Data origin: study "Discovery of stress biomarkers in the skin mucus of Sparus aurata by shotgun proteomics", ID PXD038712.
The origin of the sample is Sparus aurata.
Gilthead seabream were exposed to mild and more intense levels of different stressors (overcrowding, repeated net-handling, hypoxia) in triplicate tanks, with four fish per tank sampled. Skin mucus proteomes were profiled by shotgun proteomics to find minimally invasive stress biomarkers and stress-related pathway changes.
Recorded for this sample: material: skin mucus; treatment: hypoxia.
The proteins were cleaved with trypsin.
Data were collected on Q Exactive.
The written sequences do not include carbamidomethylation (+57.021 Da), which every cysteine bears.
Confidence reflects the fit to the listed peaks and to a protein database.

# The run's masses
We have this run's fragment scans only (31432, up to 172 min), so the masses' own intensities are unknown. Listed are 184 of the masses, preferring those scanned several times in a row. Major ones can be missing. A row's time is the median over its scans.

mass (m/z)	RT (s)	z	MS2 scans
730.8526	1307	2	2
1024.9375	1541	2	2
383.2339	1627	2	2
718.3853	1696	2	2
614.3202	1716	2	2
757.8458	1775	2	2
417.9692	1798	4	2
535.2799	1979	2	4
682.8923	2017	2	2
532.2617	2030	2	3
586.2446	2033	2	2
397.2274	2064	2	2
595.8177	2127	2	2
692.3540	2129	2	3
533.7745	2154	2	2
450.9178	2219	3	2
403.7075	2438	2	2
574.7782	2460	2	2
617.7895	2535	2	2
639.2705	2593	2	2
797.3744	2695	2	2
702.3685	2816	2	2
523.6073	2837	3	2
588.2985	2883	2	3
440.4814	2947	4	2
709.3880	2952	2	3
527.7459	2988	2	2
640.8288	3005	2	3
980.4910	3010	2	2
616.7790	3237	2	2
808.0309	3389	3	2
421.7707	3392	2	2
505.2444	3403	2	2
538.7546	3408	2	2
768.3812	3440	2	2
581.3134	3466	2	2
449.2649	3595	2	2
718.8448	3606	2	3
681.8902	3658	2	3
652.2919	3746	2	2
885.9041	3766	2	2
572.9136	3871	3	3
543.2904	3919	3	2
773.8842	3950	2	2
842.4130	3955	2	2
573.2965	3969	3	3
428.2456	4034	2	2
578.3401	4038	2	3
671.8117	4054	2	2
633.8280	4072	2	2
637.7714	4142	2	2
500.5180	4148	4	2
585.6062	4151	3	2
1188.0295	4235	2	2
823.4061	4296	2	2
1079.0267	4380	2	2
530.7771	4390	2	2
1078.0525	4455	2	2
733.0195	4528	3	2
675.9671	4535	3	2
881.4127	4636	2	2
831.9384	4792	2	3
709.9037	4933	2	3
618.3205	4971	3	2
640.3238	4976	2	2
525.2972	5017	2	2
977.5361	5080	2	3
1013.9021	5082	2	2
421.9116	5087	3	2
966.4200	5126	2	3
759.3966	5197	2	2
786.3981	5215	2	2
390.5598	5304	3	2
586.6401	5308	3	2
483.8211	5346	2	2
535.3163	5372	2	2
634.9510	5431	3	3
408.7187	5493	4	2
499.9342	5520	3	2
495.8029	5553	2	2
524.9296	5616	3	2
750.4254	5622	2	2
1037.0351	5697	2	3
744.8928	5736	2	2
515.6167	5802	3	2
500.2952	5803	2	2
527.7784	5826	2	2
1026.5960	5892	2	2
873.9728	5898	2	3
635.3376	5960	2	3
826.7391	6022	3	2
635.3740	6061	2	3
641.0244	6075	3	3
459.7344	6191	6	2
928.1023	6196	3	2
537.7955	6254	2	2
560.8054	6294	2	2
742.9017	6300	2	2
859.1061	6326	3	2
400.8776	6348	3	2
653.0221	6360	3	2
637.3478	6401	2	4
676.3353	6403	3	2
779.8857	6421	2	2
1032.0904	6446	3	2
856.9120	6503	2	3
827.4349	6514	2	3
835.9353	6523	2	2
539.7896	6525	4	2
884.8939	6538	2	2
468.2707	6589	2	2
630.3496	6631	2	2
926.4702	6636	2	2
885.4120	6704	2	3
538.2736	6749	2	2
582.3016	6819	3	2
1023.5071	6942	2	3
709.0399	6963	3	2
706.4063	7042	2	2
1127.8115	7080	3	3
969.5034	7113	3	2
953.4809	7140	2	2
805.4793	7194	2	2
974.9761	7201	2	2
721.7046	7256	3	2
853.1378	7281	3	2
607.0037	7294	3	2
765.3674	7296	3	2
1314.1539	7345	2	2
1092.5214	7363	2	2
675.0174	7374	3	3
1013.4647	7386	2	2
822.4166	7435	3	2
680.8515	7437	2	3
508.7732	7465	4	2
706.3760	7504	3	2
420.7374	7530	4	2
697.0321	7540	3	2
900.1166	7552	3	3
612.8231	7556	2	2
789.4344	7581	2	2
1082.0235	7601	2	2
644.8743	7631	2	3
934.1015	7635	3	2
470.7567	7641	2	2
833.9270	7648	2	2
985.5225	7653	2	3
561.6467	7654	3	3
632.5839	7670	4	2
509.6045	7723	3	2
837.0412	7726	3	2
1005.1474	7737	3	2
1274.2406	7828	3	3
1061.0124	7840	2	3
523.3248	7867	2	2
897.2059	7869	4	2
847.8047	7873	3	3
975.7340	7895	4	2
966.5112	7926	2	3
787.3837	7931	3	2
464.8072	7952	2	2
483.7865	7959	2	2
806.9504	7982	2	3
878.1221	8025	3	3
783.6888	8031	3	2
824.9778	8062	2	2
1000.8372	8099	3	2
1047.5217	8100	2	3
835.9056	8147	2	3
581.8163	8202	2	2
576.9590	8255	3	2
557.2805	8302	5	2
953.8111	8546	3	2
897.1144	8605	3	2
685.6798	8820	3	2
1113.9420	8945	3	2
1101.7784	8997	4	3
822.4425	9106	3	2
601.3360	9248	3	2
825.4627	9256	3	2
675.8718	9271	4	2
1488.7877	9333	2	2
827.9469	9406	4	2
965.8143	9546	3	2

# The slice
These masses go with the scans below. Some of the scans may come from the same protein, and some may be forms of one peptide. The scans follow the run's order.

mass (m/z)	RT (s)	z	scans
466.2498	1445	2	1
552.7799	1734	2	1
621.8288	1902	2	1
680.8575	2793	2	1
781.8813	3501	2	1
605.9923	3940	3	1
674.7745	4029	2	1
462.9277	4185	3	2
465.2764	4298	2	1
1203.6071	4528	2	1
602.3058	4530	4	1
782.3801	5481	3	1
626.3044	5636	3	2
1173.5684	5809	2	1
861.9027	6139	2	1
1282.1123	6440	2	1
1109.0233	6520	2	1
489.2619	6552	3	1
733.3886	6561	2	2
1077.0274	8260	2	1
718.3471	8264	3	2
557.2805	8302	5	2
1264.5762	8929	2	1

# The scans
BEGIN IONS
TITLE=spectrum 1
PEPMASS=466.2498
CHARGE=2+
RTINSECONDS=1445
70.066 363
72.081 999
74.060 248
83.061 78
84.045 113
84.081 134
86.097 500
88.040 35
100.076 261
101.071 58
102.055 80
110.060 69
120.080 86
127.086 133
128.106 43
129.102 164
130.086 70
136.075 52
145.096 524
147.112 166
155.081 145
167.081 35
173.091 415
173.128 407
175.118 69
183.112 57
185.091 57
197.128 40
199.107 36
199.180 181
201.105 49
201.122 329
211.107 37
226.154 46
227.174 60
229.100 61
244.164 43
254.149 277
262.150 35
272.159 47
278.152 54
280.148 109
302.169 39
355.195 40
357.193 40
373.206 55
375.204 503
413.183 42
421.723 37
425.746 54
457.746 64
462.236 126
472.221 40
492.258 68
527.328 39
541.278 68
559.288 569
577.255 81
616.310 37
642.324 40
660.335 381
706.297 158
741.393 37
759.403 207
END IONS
Top candidate: ATVTPSPMK
Probability correct: 0.99
Fragment annotation: 70.066 is P immonium, 72.081 is V immonium, 74.060 is T immonium, 84.081 is K-NH3 immonium, 129.102 is y1-H2O+, 130.086 is y1-NH3+, 145.096 is a2+, 147.112 is y1+, 155.081 is b2-H2O+, 167.081 is internal PS-H2O, 173.091 is b2+, 173.128 is internal TV-CO, 183.112 is internal TV-H2O, 185.091 is internal PS, 199.107 is internal TP, 201.105 is internal PM-CO, 201.122 is internal TV, 229.100 is internal PM, 244.164 is a3+, 254.149 is b3-H2O+, 272.159 is b3+, 278.152 is y2+, 280.148 is y5++, 302.169 is internal TVT, 355.195 is b4-H2O+, 357.193 is y3-H2O+, 373.206 is b4+, 375.204 is y3+, 413.183 is internal PSPM, 421.723 is y8-H2O++, 462.236 is y4+, 541.278 is y5-H2O+, 559.288 is y5+, 642.324 is y6-H2O+, 660.335 is y6+, 741.393 is y7-H2O+, 759.403 is y7+

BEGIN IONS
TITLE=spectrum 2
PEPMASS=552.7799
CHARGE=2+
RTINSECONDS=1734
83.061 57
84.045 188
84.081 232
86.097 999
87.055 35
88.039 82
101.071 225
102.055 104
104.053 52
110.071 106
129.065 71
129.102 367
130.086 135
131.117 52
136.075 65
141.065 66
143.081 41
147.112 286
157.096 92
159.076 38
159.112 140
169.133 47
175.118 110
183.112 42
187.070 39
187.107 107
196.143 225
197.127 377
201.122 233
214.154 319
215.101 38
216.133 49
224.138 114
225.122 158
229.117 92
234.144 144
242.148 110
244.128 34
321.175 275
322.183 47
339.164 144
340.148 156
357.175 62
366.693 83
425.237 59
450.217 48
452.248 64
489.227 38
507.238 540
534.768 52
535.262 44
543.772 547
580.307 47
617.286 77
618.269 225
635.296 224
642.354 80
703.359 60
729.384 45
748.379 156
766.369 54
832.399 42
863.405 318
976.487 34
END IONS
Top candidate: SVSQDIVDNK
Probability correct: 0.65
Other candidates: QLEEENKSK [0.10]
More than one sequence is compatible with the scan.
Fragment annotation (first sequence): 84.045 is Q-NH3 immonium, 84.081 is K-NH3 immonium, 86.097 is L/I immonium, 87.055 is N immonium, 88.039 is D immonium, 101.071 is Q immonium, 129.102 is y1-H2O+, 130.086 is y1-NH3+, 147.112 is y1+, 159.112 is a2+, 187.107 is b2+, 244.128 is y2-NH3+, 357.175 is internal QDI, 543.772 is p-H2O++, 703.359 is y6+, 729.384 is b7+

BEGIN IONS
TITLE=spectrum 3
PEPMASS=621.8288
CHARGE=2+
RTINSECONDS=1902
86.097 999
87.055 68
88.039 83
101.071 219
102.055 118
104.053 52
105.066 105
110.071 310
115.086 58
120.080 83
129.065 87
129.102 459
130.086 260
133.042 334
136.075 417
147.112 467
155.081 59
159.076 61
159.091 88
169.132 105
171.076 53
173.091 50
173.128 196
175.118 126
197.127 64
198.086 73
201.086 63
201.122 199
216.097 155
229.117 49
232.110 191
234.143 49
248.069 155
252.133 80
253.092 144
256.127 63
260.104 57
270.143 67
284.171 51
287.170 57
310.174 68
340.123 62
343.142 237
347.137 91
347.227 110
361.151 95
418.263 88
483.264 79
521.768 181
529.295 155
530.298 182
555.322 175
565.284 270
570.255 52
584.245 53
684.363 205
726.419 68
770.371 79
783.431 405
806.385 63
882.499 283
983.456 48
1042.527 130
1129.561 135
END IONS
Top candidate: ISCVVEHASLK
Probability correct: 0.99
Fragment annotation: 86.097 is L/I immonium, 102.055 is E immonium, 110.071 is H immonium, 129.102 is y1-H2O+, 130.086 is y1-NH3+, 133.042 is C(cam) immonium, 147.112 is y1+, 159.076 is internal AS, 173.128 is a2+, 201.122 is b2+, 229.117 is internal VE, 232.110 is internal CV-CO, 248.069 is internal SC, 260.104 is internal CV, 343.142 is b3-H2O+, 347.137 is internal SCV, 347.227 is y3+, 361.151 is b3+, 418.263 is y4+, 521.768 is y9++, 555.322 is y5+, 565.284 is y10++, 684.363 is y6+, 783.431 is y7+, 882.499 is y8+, 983.456 is b9+, 1042.527 is y9+, 1129.561 is y10+

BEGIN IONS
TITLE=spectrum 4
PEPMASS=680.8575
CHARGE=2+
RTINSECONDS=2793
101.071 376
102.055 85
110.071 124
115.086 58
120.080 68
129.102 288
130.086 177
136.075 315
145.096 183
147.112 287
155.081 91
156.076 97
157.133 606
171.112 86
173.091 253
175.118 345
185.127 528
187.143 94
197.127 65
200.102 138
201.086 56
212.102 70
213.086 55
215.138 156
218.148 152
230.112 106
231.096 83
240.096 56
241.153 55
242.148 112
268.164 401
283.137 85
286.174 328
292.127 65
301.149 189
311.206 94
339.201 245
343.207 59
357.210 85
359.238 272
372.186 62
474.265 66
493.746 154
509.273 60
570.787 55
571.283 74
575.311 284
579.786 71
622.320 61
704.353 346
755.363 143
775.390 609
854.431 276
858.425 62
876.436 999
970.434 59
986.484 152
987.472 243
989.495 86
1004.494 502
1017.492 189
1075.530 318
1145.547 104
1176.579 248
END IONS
Top candidate: ALTAQTAETDAIR
Probability correct: 0.99
Fragment annotation: 101.071 is Q immonium, 102.055 is E immonium, 145.096 is internal TA-CO, 155.081 is internal TA-H2O, 157.133 is a2+, 173.091 is internal TA, 175.118 is y1+, 185.127 is b2+, 187.143 is internal LT-CO, 197.127 is internal LT-H2O, 200.102 is internal AQ, 201.086 is internal AE, 212.102 is internal QT-H2O, 213.086 is internal ET-H2O, 215.138 is internal LT, 230.112 is internal QT, 231.096 is internal ET, 268.164 is b3-H2O+, 283.137 is internal TAQ-H2O, 286.174 is b3+, 301.149 is internal TAQ, 339.201 is b4-H2O+, 357.210 is b4+, 359.238 is y3+, 372.186 is internal AQTA, 474.265 is y4+, 493.746 is y9-H2O++, 575.311 is y5+, 579.786 is y11-H2O++, 704.353 is y6+, 775.390 is y7+, 858.425 is y8-H2O+, 876.436 is y8+, 986.484 is y9-H2O+, 987.472 is y9-NH3+, 1004.494 is y9+, 1075.530 is y10+, 1176.579 is y11+

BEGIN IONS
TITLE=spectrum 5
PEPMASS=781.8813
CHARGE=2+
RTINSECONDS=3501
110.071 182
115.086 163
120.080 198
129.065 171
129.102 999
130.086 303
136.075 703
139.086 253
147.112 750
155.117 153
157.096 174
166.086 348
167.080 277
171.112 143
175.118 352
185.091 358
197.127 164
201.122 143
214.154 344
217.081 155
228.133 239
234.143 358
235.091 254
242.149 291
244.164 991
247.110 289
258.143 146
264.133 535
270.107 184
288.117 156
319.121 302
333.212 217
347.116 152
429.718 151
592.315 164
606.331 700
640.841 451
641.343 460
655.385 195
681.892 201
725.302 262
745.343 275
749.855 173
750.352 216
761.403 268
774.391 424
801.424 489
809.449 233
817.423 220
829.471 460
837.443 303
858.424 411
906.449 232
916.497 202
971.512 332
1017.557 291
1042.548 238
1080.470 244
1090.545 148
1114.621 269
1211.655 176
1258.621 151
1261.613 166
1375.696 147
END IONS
Top candidate: QILQGQMSEAAMQK
Probability correct: 0.55
Fragment annotation: 129.102 is y1-H2O+, 130.086 is y1-NH3+, 147.112 is y1+, 214.154 is a2+, 242.149 is b2+, 258.143 is y2-NH3+, 1080.470 is y10+

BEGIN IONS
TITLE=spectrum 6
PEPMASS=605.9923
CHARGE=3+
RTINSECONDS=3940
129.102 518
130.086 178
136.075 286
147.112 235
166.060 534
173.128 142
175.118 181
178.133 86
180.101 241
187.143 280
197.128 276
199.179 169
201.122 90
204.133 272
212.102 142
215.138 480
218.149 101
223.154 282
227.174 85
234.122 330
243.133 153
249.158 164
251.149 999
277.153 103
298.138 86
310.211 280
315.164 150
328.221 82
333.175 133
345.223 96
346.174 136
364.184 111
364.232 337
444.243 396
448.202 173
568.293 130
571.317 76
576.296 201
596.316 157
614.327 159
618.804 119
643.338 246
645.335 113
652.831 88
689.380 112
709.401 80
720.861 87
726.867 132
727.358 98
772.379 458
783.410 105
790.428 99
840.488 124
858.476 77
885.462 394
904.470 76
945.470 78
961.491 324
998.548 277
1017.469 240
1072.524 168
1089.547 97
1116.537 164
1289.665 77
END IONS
Top candidate: IHLYSIQGNTLKDEGK
Probability correct: 0.99
Fragment annotation: 129.102 is y1-H2O+, 130.086 is y1-NH3+, 136.075 is Y immonium, 147.112 is y1+, 204.133 is y2+, 223.154 is a2+, 251.149 is b2+, 315.164 is y3-H2O+, 333.175 is y3+, 346.174 is internal LYS-H2O, 364.184 is internal LYS, 364.232 is b3+, 448.202 is y4+, 568.293 is y15+++, 576.296 is y5+, 596.316 is b5-H2O+, 614.327 is b5+, 645.335 is y12++, 689.380 is y6+, 709.401 is b6-H2O+, 726.867 is y13++, 783.410 is y14++, 790.428 is y7+, 904.470 is y8+, 961.491 is y9+, 1072.524 is y10-NH3+, 1089.547 is y10+, 1289.665 is y12+

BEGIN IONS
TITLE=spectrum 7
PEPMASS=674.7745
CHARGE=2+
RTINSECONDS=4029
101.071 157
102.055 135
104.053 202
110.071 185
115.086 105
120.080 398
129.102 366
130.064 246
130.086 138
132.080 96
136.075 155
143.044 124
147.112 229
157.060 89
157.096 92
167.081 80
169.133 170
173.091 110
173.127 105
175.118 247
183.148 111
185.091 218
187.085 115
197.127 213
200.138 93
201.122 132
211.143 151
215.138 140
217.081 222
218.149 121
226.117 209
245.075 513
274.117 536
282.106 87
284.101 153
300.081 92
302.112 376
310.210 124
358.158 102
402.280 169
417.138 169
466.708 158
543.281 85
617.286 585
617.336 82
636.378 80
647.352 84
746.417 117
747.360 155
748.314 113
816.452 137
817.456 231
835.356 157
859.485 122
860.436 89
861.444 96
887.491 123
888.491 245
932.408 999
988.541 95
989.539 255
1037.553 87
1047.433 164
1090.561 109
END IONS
Top candidate: DWDPSMPESER
Probability correct: 0.99
Fragment annotation: 102.055 is E immonium, 104.053 is M immonium, 175.118 is y1+, 274.117 is a2+, 284.101 is b2-H2O+, 302.112 is b2+, 417.138 is b3+, 466.708 is y8++, 617.286 is y5+, 835.356 is y7+, 932.408 is y8+, 1047.433 is y9+

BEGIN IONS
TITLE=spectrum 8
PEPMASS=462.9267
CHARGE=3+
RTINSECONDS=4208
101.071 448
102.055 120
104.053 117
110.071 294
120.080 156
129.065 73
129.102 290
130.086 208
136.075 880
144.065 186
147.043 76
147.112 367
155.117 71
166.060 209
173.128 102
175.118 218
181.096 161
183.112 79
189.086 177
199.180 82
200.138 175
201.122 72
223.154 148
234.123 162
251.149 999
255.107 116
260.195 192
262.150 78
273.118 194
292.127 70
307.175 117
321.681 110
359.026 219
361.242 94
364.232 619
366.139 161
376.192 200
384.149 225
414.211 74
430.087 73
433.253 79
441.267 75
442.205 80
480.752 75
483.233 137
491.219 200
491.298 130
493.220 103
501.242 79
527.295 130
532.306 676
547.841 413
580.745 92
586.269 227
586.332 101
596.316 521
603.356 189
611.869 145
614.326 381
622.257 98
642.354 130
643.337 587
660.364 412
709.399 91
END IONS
Against scan 6, this peptide measures about 429.20 Da lighter. Shared peaks include scan 6's b2+, b3+, b5+ and y1+. Moved by the same mass: that scan's y9+ to 532.306 (y5+ here), y10+ to 660.364 (y6+ here).
Top candidate: IHLYSIQGNTLK
Probability correct: 0.90
Fragment annotation: 101.071 is Q immonium, 110.071 is H immonium, 129.102 is y1-H2O+, 130.086 is y1-NH3+, 136.075 is Y immonium, 147.112 is y1+, 173.128 is internal SI-CO, 183.112 is internal SI-H2O, 201.122 is internal SI, 223.154 is a2+, 251.149 is b2+, 255.107 is internal GNT-H2O, 260.195 is y2+, 273.118 is internal GNT, 321.681 is y6-H2O++, 361.242 is y3+, 364.232 is b3+, 414.211 is internal HLY, 501.242 is internal HLYS, 527.295 is b4+, 532.306 is y5+, 586.332 is a5+, 596.316 is b5-H2O+, 614.326 is b5+, 642.354 is y6-H2O+, 643.337 is y6-NH3+, 660.364 is y6+, 709.399 is b6-H2O+

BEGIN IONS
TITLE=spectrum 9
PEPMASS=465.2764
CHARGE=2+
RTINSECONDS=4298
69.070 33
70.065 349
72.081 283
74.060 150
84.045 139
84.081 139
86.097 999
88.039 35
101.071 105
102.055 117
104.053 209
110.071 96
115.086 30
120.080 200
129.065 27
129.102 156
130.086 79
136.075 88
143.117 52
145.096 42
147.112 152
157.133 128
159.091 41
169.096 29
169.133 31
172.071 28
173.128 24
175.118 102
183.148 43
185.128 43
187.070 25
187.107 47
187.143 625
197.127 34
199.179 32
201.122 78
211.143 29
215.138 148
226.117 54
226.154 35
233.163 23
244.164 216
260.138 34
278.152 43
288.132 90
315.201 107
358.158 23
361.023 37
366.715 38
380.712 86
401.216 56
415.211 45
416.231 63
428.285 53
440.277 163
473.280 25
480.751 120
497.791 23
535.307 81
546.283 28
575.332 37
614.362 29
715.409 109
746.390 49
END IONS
Top candidate: TLTWIAPK
Probability correct: 0.99
Fragment annotation: 70.065 is P immonium, 74.060 is a1+, 84.081 is K-NH3 immonium, 86.097 is L/I immonium, 129.102 is y1-H2O+, 130.086 is y1-NH3+, 147.112 is y1+, 157.133 is internal IA-CO, 159.091 is W immonium, 169.096 is internal AP, 185.128 is internal IA, 187.143 is a2+, 197.127 is b2-H2O+, 215.138 is b2+, 226.154 is y2-H2O+, 244.164 is y2+, 260.138 is internal TW-CO, 288.132 is internal TW, 315.201 is y3+, 401.216 is internal LTW, 428.285 is y4+, 614.362 is y5+, 715.409 is y6+

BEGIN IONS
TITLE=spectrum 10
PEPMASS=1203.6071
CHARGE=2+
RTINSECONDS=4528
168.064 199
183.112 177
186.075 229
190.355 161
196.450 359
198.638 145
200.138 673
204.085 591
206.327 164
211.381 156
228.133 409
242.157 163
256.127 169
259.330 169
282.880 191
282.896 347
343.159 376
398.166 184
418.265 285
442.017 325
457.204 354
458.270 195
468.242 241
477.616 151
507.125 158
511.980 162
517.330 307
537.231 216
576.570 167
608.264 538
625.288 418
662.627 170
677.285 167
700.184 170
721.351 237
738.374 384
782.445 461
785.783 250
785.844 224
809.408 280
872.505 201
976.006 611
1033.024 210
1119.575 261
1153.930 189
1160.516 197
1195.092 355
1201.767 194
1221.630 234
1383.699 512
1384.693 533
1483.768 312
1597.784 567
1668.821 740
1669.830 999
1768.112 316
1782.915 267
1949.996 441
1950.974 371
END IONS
Top candidate: NIDNPAIADVYTEHAHQVTVAK
Probability correct: 0.99
Fragment annotation: 200.138 is a2+, 228.133 is b2+, 343.159 is b3+, 398.166 is internal DNPA, 418.265 is y4+, 457.204 is b4+, 468.242 is internal PAIAD, 517.330 is y5+, 537.231 is b5-NH3+, 608.264 is b6-NH3+, 625.288 is b6+, 721.351 is b7-NH3+, 738.374 is b7+, 782.445 is y7+, 809.408 is b8+, 1119.575 is y10+, 1195.092 is p-NH3++, 1383.699 is y12+, 1384.693 is y12+ M+1, 1597.784 is y14+, 1668.821 is y15+, 1669.830 is y15+ M+1, 1949.996 is y18+

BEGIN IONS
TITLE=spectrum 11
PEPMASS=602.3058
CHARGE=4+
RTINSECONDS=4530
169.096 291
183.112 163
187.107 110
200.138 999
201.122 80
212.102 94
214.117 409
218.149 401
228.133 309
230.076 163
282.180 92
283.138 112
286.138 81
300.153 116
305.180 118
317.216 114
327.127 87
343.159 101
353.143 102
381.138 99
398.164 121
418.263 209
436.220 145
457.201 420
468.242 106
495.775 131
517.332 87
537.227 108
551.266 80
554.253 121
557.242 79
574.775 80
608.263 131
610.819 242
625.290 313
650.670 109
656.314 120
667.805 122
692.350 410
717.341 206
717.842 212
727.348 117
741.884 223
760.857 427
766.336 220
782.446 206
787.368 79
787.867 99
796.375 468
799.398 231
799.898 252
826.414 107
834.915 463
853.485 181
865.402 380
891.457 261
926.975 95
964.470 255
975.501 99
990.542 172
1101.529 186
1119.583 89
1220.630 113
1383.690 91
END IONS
The same neutral mass as scan 10, at another charge and at about the same time. Recurring here: scan 10's b3+, b4+, b6+, y4+, y5+, y7+, y10+ and y12+.
Top candidate: NIDNPAIADVYTEHAHQVTVAK
Probability correct: 0.99
Fragment annotation: 169.096 is internal PA, 200.138 is a2+, 201.122 is y2-NH3+, 212.102 is internal NP, 218.149 is y2+, 228.133 is b2+, 230.076 is internal DN, 282.180 is internal PAI, 283.138 is internal NPA, 286.138 is internal ADV, 300.153 is internal IAD, 317.216 is y3+, 327.127 is internal DNP, 343.159 is b3+, 398.164 is internal DNPA, 418.263 is y4+, 457.201 is b4+, 468.242 is internal PAIAD, 495.775 is y9++, 517.332 is y5+, 537.227 is b5-NH3+, 554.253 is b5+, 608.263 is b6-NH3+, 610.819 is y11++, 625.290 is b6+, 650.670 is y18+++, 692.350 is y12++, 741.884 is y13++, 782.446 is y7+, 799.398 is y14++, 799.898 is y14++ M+1, 834.915 is y15++, 853.485 is y8+, 891.457 is y16++, 926.975 is y17++, 975.501 is y18++, 990.542 is y9+, 1119.583 is y10+, 1220.630 is y11+, 1383.690 is y12+

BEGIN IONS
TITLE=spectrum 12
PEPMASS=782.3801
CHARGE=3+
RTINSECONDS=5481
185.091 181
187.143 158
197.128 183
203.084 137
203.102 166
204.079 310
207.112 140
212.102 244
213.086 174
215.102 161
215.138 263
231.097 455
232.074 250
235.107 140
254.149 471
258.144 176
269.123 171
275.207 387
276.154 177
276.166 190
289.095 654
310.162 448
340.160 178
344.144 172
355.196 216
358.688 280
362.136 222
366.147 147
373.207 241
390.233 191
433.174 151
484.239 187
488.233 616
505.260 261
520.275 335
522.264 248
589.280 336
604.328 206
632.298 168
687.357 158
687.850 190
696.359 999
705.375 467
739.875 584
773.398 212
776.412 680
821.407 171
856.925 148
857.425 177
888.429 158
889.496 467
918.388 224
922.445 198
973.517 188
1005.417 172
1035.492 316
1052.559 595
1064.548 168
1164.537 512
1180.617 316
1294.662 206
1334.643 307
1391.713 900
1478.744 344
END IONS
Top candidate: GTITEMAYSPNGAYLATVDDKK
Probability correct: 0.99
Fragment annotation: 185.091 is internal SP, 187.143 is internal TI-CO, 197.128 is internal TI-H2O, 203.084 is internal MA, 203.102 is internal TE-CO, 207.112 is internal AY-CO, 212.102 is internal PN, 213.086 is internal TE-H2O, 215.102 is internal VD, 215.138 is internal TI, 231.097 is internal TE, 235.107 is internal AY, 254.149 is b3-H2O+, 269.123 is internal PNG, 275.207 is y2+, 340.160 is internal PNGA, 355.196 is b4-H2O+, 362.136 is internal TEM, 366.147 is internal MAY, 373.207 is b4+, 390.233 is y3+, 433.174 is internal TEMA, 484.239 is b5-H2O+, 488.233 is y4-NH3+, 505.260 is y4+, 604.328 is y5+, 687.850 is y13-NH3++, 696.359 is y13++, 705.375 is y6+, 739.875 is y14++, 776.412 is y7+, 821.407 is y15++, 856.925 is y16++, 857.425 is y16++ M+1, 889.496 is y8+, 922.445 is y17++, 1052.559 is y9+, 1180.617 is y11+, 1294.662 is y12+, 1391.713 is y13+, 1478.744 is y14+

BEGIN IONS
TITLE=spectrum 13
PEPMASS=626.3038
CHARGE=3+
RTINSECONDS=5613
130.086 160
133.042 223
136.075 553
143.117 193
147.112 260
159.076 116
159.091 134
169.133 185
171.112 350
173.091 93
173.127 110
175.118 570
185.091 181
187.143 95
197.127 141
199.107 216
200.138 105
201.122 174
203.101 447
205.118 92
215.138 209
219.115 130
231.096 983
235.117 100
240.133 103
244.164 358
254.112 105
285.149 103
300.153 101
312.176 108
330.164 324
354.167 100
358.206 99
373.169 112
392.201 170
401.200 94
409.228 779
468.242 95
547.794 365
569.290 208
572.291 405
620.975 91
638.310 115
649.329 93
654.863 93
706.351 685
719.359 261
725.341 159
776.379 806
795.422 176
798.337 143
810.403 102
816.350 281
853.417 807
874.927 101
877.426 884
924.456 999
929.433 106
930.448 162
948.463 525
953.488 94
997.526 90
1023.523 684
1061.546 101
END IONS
Top candidate: TPSSPVSCLATGFYPHR
Probability correct: 0.99
Fragment annotation: 133.042 is C(cam) immonium, 136.075 is Y immonium, 159.076 is internal TG, 169.133 is internal PV-CO, 171.112 is a2+, 173.091 is internal AT, 175.118 is y1+, 185.091 is internal PS, 197.127 is internal PV, 199.107 is b2+, 205.118 is y3++, 235.117 is internal PH, 312.176 is y2+, 373.169 is b4+, 392.201 is y3-NH3+, 409.228 is y3+, 468.242 is internal PSSPV, 569.290 is b6+, 572.291 is y4+, 638.310 is b7-H2O+, 719.359 is y5+, 776.379 is y6+, 798.337 is b8-H2O+, 816.350 is b8+, 877.426 is y7+, 929.433 is b9+, 930.448 is y8-H2O+, 948.463 is y8+, 1061.546 is y9+

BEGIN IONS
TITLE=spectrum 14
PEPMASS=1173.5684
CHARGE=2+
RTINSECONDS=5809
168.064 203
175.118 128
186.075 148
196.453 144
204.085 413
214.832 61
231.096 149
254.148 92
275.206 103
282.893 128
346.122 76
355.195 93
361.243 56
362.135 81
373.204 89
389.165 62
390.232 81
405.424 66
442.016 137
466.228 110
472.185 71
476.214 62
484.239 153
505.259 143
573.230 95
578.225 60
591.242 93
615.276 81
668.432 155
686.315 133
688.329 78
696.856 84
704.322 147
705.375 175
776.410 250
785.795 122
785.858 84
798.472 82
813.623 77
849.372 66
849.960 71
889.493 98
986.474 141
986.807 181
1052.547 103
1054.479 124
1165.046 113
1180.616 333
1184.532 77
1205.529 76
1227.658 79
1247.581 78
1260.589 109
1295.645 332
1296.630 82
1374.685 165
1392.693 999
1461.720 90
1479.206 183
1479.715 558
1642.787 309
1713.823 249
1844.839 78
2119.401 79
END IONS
Against scan 12, the neutral mass is about 1.00 Da heavier. The peaks in common include that scan's y2+, y3+, y4+, y6+, y7+, y8+, y9+ and y11+. Moved by the same mass, divided by the ion's charge: that scan's y12+ to 1295.645, y13+ to 1392.693, y13++ to 696.856.
Top candidate: GTITEMAYSPN(+0.98)GAYLATVDDKK
Probability correct: 0.99
Fragment annotation: 231.096 is internal TE, 254.148 is b3-H2O+, 275.206 is y2+, 355.195 is b4-H2O+, 362.135 is internal TEM, 373.204 is b4+, 390.232 is y3+, 484.239 is b5-H2O+, 505.259 is y4+, 615.276 is b6-H2O+, 686.315 is b7-H2O+, 688.329 is y13-NH3++, 696.856 is y13++, 704.322 is b7+, 705.375 is y6+, 776.410 is y7+, 849.372 is b8-H2O+, 889.493 is y8+, 1052.547 is y9+, 1165.046 is p-NH3++, 1180.616 is y11+, 1295.645 is y12+, 1374.685 is y13-H2O+, 1392.693 is y13+, 1461.720 is y14-H2O+, 1479.715 is y14+, 1642.787 is y15+, 1713.823 is y16+

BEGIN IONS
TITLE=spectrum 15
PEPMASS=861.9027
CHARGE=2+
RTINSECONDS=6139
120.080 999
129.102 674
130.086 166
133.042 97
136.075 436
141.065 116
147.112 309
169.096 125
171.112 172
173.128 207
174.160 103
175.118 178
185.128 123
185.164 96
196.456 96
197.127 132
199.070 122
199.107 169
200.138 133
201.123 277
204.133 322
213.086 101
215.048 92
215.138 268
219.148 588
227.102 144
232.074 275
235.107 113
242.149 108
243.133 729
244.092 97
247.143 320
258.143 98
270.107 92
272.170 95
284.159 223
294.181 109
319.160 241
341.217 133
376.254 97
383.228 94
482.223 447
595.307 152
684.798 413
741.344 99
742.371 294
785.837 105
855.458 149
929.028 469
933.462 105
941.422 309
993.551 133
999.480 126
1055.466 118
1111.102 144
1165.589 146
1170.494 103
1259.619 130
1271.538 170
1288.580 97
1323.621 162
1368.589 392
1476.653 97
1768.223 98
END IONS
Top candidate: FVTSGGDGM(+15.99)IFIYDGK
Probability correct: 0.99
Fragment annotation: 120.080 is F immonium, 129.102 is y1-H2O+, 130.086 is y1-NH3+, 136.075 is Y immonium, 147.112 is y1+, 204.133 is y2+, 219.148 is a2+, 247.143 is b2+, 319.160 is y3+, 482.223 is y4+, 595.307 is y5+, 742.371 is y6+, 855.458 is y7+, 1288.580 is y12+, 1476.653 is y14+
Apparently also in the isolation window: LELPTDNPEYEEFK, charge 2, m/z 862.40; its peaks: 243.133 is b2+, 294.181 is y2+, 941.422 is y7+, 1055.466 is y8+, 1170.494 is y9+, 1271.538 is y10+, 1368.589 is y11+

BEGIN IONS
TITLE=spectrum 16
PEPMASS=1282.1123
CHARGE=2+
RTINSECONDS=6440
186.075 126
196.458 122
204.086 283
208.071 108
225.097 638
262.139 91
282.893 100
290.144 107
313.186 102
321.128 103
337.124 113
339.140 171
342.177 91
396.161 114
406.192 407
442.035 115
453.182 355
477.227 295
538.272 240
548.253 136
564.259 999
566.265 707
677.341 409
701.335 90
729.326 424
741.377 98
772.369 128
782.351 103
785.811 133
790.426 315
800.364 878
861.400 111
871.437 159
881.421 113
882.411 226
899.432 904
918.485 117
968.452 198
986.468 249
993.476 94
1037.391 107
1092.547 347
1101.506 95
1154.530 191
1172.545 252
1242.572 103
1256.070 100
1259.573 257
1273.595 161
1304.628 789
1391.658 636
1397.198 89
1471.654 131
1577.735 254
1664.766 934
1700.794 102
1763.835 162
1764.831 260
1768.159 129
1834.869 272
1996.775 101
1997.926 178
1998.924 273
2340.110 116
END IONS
Top candidate: SHNGGIYAVSWSPDSSQLISASGDK
Probability correct: 0.99
Fragment annotation: 225.097 is b2+, 262.139 is y2+, 321.128 is b3-H2O+, 339.140 is b3+, 342.177 is internal NGGI, 396.161 is b4+, 406.192 is y4+, 453.182 is b5+, 477.227 is y5+, 538.272 is a6+, 548.253 is b6-H2O+, 564.259 is y6+, 566.265 is b6+, 677.341 is y7+, 701.335 is a7+, 729.326 is b7+, 772.369 is a8+, 782.351 is b8-H2O+, 790.426 is y8+, 800.364 is b8+, 871.437 is a9+, 881.421 is b9-H2O+, 899.432 is b9+, 918.485 is y9+, 968.452 is b10-H2O+, 986.468 is b10+, 1092.547 is y11+, 1154.530 is b11-H2O+, 1172.545 is b11+, 1259.573 is b12+, 1273.595 is p-NH3++, 1304.628 is y13+, 1391.658 is y14+, 1471.654 is b14+, 1577.735 is y15+, 1664.766 is y16+, 1763.835 is y17+, 1764.831 is y17+ M+1, 1834.869 is y18+, 1997.926 is y19+, 1998.924 is y19+ M+1

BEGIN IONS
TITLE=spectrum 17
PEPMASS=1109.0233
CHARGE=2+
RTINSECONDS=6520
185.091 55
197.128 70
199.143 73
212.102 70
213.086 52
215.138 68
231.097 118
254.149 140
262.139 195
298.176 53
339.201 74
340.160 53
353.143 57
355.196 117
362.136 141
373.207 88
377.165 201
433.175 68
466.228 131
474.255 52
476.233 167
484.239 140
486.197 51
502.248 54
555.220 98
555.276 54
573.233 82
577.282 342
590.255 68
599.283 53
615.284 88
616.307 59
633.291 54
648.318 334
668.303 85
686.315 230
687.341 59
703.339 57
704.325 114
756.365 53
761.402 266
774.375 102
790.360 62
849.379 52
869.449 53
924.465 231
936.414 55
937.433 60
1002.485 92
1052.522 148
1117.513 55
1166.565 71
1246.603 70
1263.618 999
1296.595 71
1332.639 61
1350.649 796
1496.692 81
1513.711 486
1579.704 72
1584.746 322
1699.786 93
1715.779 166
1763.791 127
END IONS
Against scan 12, this peptide measures about 128.09 Da lighter. Recurring here: that scan's b4+. Shifted by that mass: scan 12's y3+ to 262.139 (y2+ here), y4+ to 377.165 (y3+ here), y5+ to 476.233 (y4+ here), y6+ to 577.282 (y5+ here), y7+ to 648.318 (y6+ here).
Top candidate: GTITEMAYSPNGAYLATVDDK
Probability correct: 0.99
Fragment annotation: 185.091 is internal SP, 197.128 is internal TI-H2O, 212.102 is internal PN, 213.086 is internal TE-H2O, 215.138 is internal TI, 231.097 is internal TE, 254.149 is b3-H2O+, 262.139 is y2+, 340.160 is internal PNGA, 355.196 is b4-H2O+, 362.136 is internal TEM, 373.207 is b4+, 377.165 is y3+, 433.175 is internal TEMA, 474.255 is a5+, 476.233 is y4+, 484.239 is b5-H2O+, 502.248 is b5+, 577.282 is y5+, 615.284 is b6-H2O+, 616.307 is internal PNGAYL, 633.291 is b6+, 648.318 is y6+, 686.315 is b7-H2O+, 704.325 is b7+, 761.402 is y7+, 849.379 is b8-H2O+, 924.465 is y8+, 936.414 is b9-H2O+, 1052.522 is y10+, 1166.565 is y11+, 1263.618 is y12+, 1332.639 is y13-H2O+, 1350.649 is y13+, 1496.692 is y14-NH3+, 1513.711 is y14+, 1584.746 is y15+, 1715.779 is y16+

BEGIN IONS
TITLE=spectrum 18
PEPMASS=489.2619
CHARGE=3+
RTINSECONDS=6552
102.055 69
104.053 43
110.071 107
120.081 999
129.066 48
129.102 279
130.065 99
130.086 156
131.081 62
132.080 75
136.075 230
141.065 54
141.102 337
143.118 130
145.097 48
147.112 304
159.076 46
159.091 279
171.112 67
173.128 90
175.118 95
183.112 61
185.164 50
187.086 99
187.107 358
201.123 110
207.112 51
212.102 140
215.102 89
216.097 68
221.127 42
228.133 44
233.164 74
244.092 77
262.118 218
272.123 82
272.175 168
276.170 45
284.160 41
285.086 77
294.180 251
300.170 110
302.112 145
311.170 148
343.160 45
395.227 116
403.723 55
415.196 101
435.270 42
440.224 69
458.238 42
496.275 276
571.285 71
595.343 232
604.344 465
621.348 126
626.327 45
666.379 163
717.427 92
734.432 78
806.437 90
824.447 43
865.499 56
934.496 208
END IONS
Top candidate: LWDVGAGTAVTTFK
Probability correct: 0.99
Fragment annotation: 120.081 is F immonium, 129.066 is internal GA, 129.102 is y1-H2O+, 130.086 is y1-NH3+, 131.081 is internal GT-CO, 141.065 is internal GT-H2O, 143.118 is internal AV-CO, 147.112 is y1+, 159.076 is internal GT, 159.091 is W immonium, 171.112 is internal AV, 173.128 is internal VT-CO, 183.112 is internal VT-H2O, 187.107 is internal DV-CO, 201.123 is internal VT, 215.102 is internal DV, 228.133 is internal VGA, 272.123 is internal DVG, 272.175 is a2+, 276.170 is y2-H2O+, 294.180 is y2+, 300.170 is b2+, 302.112 is internal WD, 343.160 is internal DVGA, 395.227 is y3+, 403.723 is y8-H2O++, 415.196 is b3+, 496.275 is y4+, 571.285 is b5+, 595.343 is y5+, 666.379 is y6+, 806.437 is y8-H2O+, 824.447 is y8+, 934.496 is y10-H2O+

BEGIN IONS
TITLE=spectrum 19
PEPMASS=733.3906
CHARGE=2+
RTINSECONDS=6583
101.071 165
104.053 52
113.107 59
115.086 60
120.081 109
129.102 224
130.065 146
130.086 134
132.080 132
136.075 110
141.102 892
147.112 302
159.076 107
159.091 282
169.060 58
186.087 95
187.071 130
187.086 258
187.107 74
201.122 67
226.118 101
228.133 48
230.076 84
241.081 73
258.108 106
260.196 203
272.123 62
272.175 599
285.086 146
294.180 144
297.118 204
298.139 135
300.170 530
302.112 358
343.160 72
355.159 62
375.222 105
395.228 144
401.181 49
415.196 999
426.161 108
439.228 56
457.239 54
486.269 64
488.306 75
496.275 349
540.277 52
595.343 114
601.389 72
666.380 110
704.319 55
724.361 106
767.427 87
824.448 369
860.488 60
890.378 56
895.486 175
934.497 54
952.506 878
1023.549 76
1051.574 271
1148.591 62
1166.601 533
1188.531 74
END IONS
Same neutral mass as scan 18, at another charge. Shared peaks include scan 18's b3+, y1+, y2+, y3+, y4+, y5+, y6+ and y8+.
Top candidate: LWDVGAGTAVTTFK
Probability correct: 0.99
Fragment annotation: 120.081 is F immonium, 129.102 is y1-H2O+, 130.086 is y1-NH3+, 147.112 is y1+, 159.076 is internal GT, 159.091 is W immonium, 201.122 is internal VT, 228.133 is internal VGA, 272.123 is internal DVG, 272.175 is a2+, 294.180 is y2+, 300.170 is b2+, 302.112 is internal WD, 343.160 is internal DVGA, 395.228 is y3+, 401.181 is internal WDV, 415.196 is b3+, 496.275 is y4+, 595.343 is y5+, 666.380 is y6+, 767.427 is y7+, 824.448 is y8+, 895.486 is y9+, 934.497 is y10-H2O+, 952.506 is y10+, 1051.574 is y11+, 1148.591 is y12-H2O+, 1166.601 is y12+
Apparently also in the isolation window: QGQEYQMLLDIK, charge 2, m/z 733.37; its peaks: 186.087 is b2+, 260.196 is y2+, 375.222 is y3+, 488.306 is y4+, 601.389 is y5+, 860.488 is y7+, 1023.549 is y8+

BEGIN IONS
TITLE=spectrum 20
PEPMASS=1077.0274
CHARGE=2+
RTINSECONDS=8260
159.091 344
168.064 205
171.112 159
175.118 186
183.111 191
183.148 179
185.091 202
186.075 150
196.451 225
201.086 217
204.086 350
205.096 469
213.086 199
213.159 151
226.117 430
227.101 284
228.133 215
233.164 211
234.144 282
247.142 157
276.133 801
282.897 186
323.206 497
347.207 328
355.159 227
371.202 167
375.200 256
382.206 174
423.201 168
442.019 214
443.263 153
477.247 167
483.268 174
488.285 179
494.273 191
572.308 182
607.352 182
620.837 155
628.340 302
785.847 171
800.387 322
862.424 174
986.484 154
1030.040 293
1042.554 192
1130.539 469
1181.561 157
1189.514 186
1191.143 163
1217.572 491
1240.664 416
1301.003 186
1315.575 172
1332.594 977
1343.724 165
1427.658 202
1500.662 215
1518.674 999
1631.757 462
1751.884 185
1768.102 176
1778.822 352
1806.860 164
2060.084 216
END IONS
Top candidate: FGAVFLWDSGSSVGDLSGHSK
Probability correct: 0.90
Fragment annotation: 159.091 is W immonium, 171.112 is internal AV, 205.096 is b2+, 228.133 is internal GAV, 234.144 is y2+, 247.142 is internal VF, 276.133 is b3+, 347.207 is a4+, 371.202 is y3+, 375.200 is b4+, 628.340 is y6+, 800.387 is y8+, 986.484 is y10+, 1130.539 is y12+, 1217.572 is y13+, 1315.575 is y14-NH3+, 1332.594 is y14+, 1500.662 is y15-H2O+, 1518.674 is y15+, 1631.757 is y16+, 1778.822 is y17+

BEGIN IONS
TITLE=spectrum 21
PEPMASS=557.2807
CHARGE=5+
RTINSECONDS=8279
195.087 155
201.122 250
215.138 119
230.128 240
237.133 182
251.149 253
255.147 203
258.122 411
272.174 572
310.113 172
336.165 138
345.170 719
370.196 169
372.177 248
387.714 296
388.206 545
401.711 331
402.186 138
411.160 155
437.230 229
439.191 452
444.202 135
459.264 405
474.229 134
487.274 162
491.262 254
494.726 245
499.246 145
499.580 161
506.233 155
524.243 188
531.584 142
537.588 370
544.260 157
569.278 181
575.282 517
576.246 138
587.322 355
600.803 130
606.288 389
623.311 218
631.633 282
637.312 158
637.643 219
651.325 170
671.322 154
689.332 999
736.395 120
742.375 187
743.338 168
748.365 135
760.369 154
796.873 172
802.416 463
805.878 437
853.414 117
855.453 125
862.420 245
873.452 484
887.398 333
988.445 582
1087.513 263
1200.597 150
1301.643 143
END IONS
Top candidate: LHHVSDLAWIDGHTLVTGSHDACIK
Probability correct: 0.99
Fragment annotation: 195.087 is internal GH, 201.122 is internal VT, 215.138 is internal TL, 230.128 is internal AW-CO, 237.133 is internal HV, 251.149 is b2+, 258.122 is internal AW, 310.113 is internal DGH, 336.165 is b6-H2O++, 345.170 is b6++, 370.196 is b3-H2O+, 372.177 is y6++, 388.206 is b3+, 401.711 is b7++, 411.160 is internal DGHT, 437.230 is b8++, 439.191 is internal HVSD, 444.202 is y8++, 487.274 is b4+, 491.262 is y4+, 494.726 is y9++, 499.246 is y14+++, 499.580 is y14+++ M+1, 537.588 is y15+++, 544.260 is y10++, 575.282 is y16+++, 600.803 is y11++, 606.288 is y5+, 637.312 is y17+++, 637.643 is y17+++ M+1, 651.325 is y12++, 671.322 is b6-H2O+, 689.332 is b6+, 743.338 is y6+, 748.365 is y14++, 796.873 is y15-H2O++, 802.416 is b7+, 805.878 is y15++, 853.414 is y16-H2O++, 862.420 is y16++, 873.452 is b8+, 887.398 is y8+, 988.445 is y9+, 1087.513 is y10+, 1200.597 is y11+, 1301.643 is y12+
Apparently also in the isolation window: SPLVMDVLNIQGVQR, charge 3, m/z 556.98; its peaks: 459.264 is y4+, 587.322 is y5+, 742.375 is b7+, 855.453 is b8+

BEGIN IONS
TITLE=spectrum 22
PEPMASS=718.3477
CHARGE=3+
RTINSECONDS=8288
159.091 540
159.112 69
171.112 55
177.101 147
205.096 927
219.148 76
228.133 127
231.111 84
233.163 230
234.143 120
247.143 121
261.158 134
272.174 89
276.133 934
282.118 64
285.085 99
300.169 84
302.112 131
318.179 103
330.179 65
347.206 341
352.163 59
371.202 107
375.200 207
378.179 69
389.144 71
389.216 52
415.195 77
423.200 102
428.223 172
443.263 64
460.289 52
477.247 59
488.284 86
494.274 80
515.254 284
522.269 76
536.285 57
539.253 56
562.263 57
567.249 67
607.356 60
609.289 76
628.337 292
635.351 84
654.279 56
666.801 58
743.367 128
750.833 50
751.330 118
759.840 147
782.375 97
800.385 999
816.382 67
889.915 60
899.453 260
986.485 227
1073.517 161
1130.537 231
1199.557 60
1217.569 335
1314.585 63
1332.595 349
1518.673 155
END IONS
The same neutral mass as scan 20, in a different charge state and at about the same time. Shared peaks include that scan's y3+, y6+, y8+, y10+, y12+, y13+, y14+ and y15+.
Top candidate: FGAVFLWDSGSSVGDLSGHSK
Probability correct: 0.99
Fragment annotation: 159.091 is W immonium, 171.112 is internal AV, 177.101 is a2+, 205.096 is b2+, 219.148 is internal VF-CO, 228.133 is internal GAV, 233.163 is internal FL-CO, 234.143 is y2+, 247.143 is internal VF, 261.158 is internal FL, 272.174 is internal LW-CO, 276.133 is b3+, 282.118 is internal SGH, 300.169 is internal LW, 302.112 is internal WD, 318.179 is internal AVF, 347.206 is a4+, 371.202 is y3+, 375.200 is b4+, 389.144 is internal WDS, 415.195 is internal LWD, 428.223 is y4+, 494.274 is a5+, 515.254 is y5+, 522.269 is b5+, 562.263 is internal FLWD, 607.356 is a6+, 609.289 is y13++, 628.337 is y6+, 635.351 is b6+, 666.801 is y14++, 743.367 is y7+, 750.833 is y15-H2O++, 751.330 is y15-NH3++, 759.840 is y15++, 782.375 is y8-H2O+, 800.385 is y8+, 816.382 is y16++, 889.915 is y17++, 899.453 is y9+, 986.485 is y10+, 1073.517 is y11+, 1130.537 is y12+, 1199.557 is y13-H2O+, 1217.569 is y13+, 1314.585 is y14-H2O+, 1332.595 is y14+, 1518.673 is y15+

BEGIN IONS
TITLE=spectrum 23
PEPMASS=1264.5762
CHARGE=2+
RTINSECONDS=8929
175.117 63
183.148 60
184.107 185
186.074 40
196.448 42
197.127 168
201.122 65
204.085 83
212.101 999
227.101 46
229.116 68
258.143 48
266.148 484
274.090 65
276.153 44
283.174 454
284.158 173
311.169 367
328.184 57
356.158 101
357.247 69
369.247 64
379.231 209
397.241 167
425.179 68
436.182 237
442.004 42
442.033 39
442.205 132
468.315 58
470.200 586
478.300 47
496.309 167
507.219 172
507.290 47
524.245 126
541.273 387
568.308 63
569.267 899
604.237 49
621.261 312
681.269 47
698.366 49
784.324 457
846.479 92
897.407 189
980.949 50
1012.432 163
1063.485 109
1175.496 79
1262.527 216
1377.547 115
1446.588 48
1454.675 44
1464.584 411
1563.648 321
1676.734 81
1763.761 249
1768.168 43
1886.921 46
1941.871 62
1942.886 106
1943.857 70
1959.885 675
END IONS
Top candidate: (-17.03)-QFPNVPVSIVSDSYDIYNACEK
Probability correct: 0.90
Fragment annotation: 184.107 is internal PN-CO, 197.127 is internal VP, 201.122 is internal SI, 212.101 is internal PN, 229.116 is internal DI, 258.143 is y2-H2O+, 266.148 is internal PVS-H2O, 276.153 is y2+, 284.158 is internal PVS, 311.169 is internal PNV, 356.158 is b3+, 397.241 is internal PVSI, 436.182 is y3+, 442.205 is a4+, 470.200 is b4+, 496.309 is internal PVSIV, 507.219 is y4+, 507.290 is internal PNVPV, 541.273 is a5+, 569.267 is b5+, 604.237 is y5-NH3+, 621.261 is y5+, 784.324 is y6+, 897.407 is y7+, 1012.432 is y8+, 1175.496 is y9+, 1262.527 is y10+, 1377.547 is y11+, 1464.584 is y12+, 1563.648 is y13+, 1676.734 is y14+, 1763.761 is y15+, 1941.871 is y17-H2O+, 1942.886 is y17-H2O+ M+1, 1959.885 is y17+

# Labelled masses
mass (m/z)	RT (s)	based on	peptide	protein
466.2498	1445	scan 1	ATVTPSPMK	NUCKS1
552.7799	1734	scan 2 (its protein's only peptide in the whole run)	SVSQDIVDNK (uncertain)	Forkhead box protein P1-B-like (A0A671U2P8), if the peptide is right (rests on one peptide)
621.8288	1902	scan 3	ISCVVEHASLK	HLA class II histocompatibility antigen, DRB1-4 beta chain-like (A0A671TU64)
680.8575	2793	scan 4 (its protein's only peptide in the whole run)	ALTAQTAETDAIR	EIPR1 (rests on one peptide)
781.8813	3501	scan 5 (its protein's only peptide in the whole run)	QILQGQMSEAAMQK (uncertain)	GDAP2, if the peptide is right (rests on one peptide)
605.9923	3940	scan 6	IHLYSIQGNTLKDEGK	WDR1
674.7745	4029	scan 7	DWDPSMPESER	HLA class II histocompatibility antigen, DRB1-4 beta chain-like (A0A671TU64)
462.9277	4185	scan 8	IHLYSIQGNTLK	WDR1
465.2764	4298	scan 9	TLTWIAPK	H-2 class I histocompatibility antigen, Q9 alpha chain-like (A0A671XE86)
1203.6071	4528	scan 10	NIDNPAIADVYTEHAHQVTVAK	WDR1
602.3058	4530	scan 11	NIDNPAIADVYTEHAHQVTVAK	WDR1
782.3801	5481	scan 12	GTITEMAYSPNGAYLATVDDKK	WDR1
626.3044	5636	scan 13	TPSSPVSCLATGFYPHR	H-2 class I histocompatibility antigen, Q9 alpha chain-like (A0A671XE86)
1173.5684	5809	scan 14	GTITEMAYSPN(+0.98)GAYLATVDDKK	WDR1
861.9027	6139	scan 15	FVTSGGDGM(+15.99)IFIYDGK	WDR1
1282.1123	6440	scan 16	SHNGGIYAVSWSPDSSQLISASGDK	WDR1
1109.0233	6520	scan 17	GTITEMAYSPNGAYLATVDDK	WDR1
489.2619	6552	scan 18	LWDVGAGTAVTTFK	WDR1
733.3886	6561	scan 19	LWDVGAGTAVTTFK	WDR1
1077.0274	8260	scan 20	FGAVFLWDSGSSVGDLSGHSK	WDR1
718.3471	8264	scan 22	FGAVFLWDSGSSVGDLSGHSK	WDR1
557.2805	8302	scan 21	LHHVSDLAWIDGHTLVTGSHDACIK	WDR1
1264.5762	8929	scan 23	(-17.03)-QFPNVPVSIVSDSYDIYNACEK	NAMPT

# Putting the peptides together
- Scans 3 and 7: 2 peptides of HLA class II histocompatibility antigen, DRB1-4 beta chain-like (LOC115577687, A0A671TU64). These scans cover residues 186-196 and 202-212 of its 378 residues.
- Scans 6, 8, 10, 11, 12, 14, 15, 16, 17, 18, 19, 20, 21 and 22: 10 peptides of WD repeat domain 1 (WDR1, A0A671UFW9). These scans cover residues 43-64, 126-146, 203-218, 231-255, 259-272, 469-484, 490-511 and 572-596 of its 602 residues.
- Scans 9 and 13: 2 peptides of H-2 class I histocompatibility antigen, Q9 alpha chain-like (LOC115579423, A0A671XE86). These scans cover residues 148-155 and 212-228 of its 374 residues.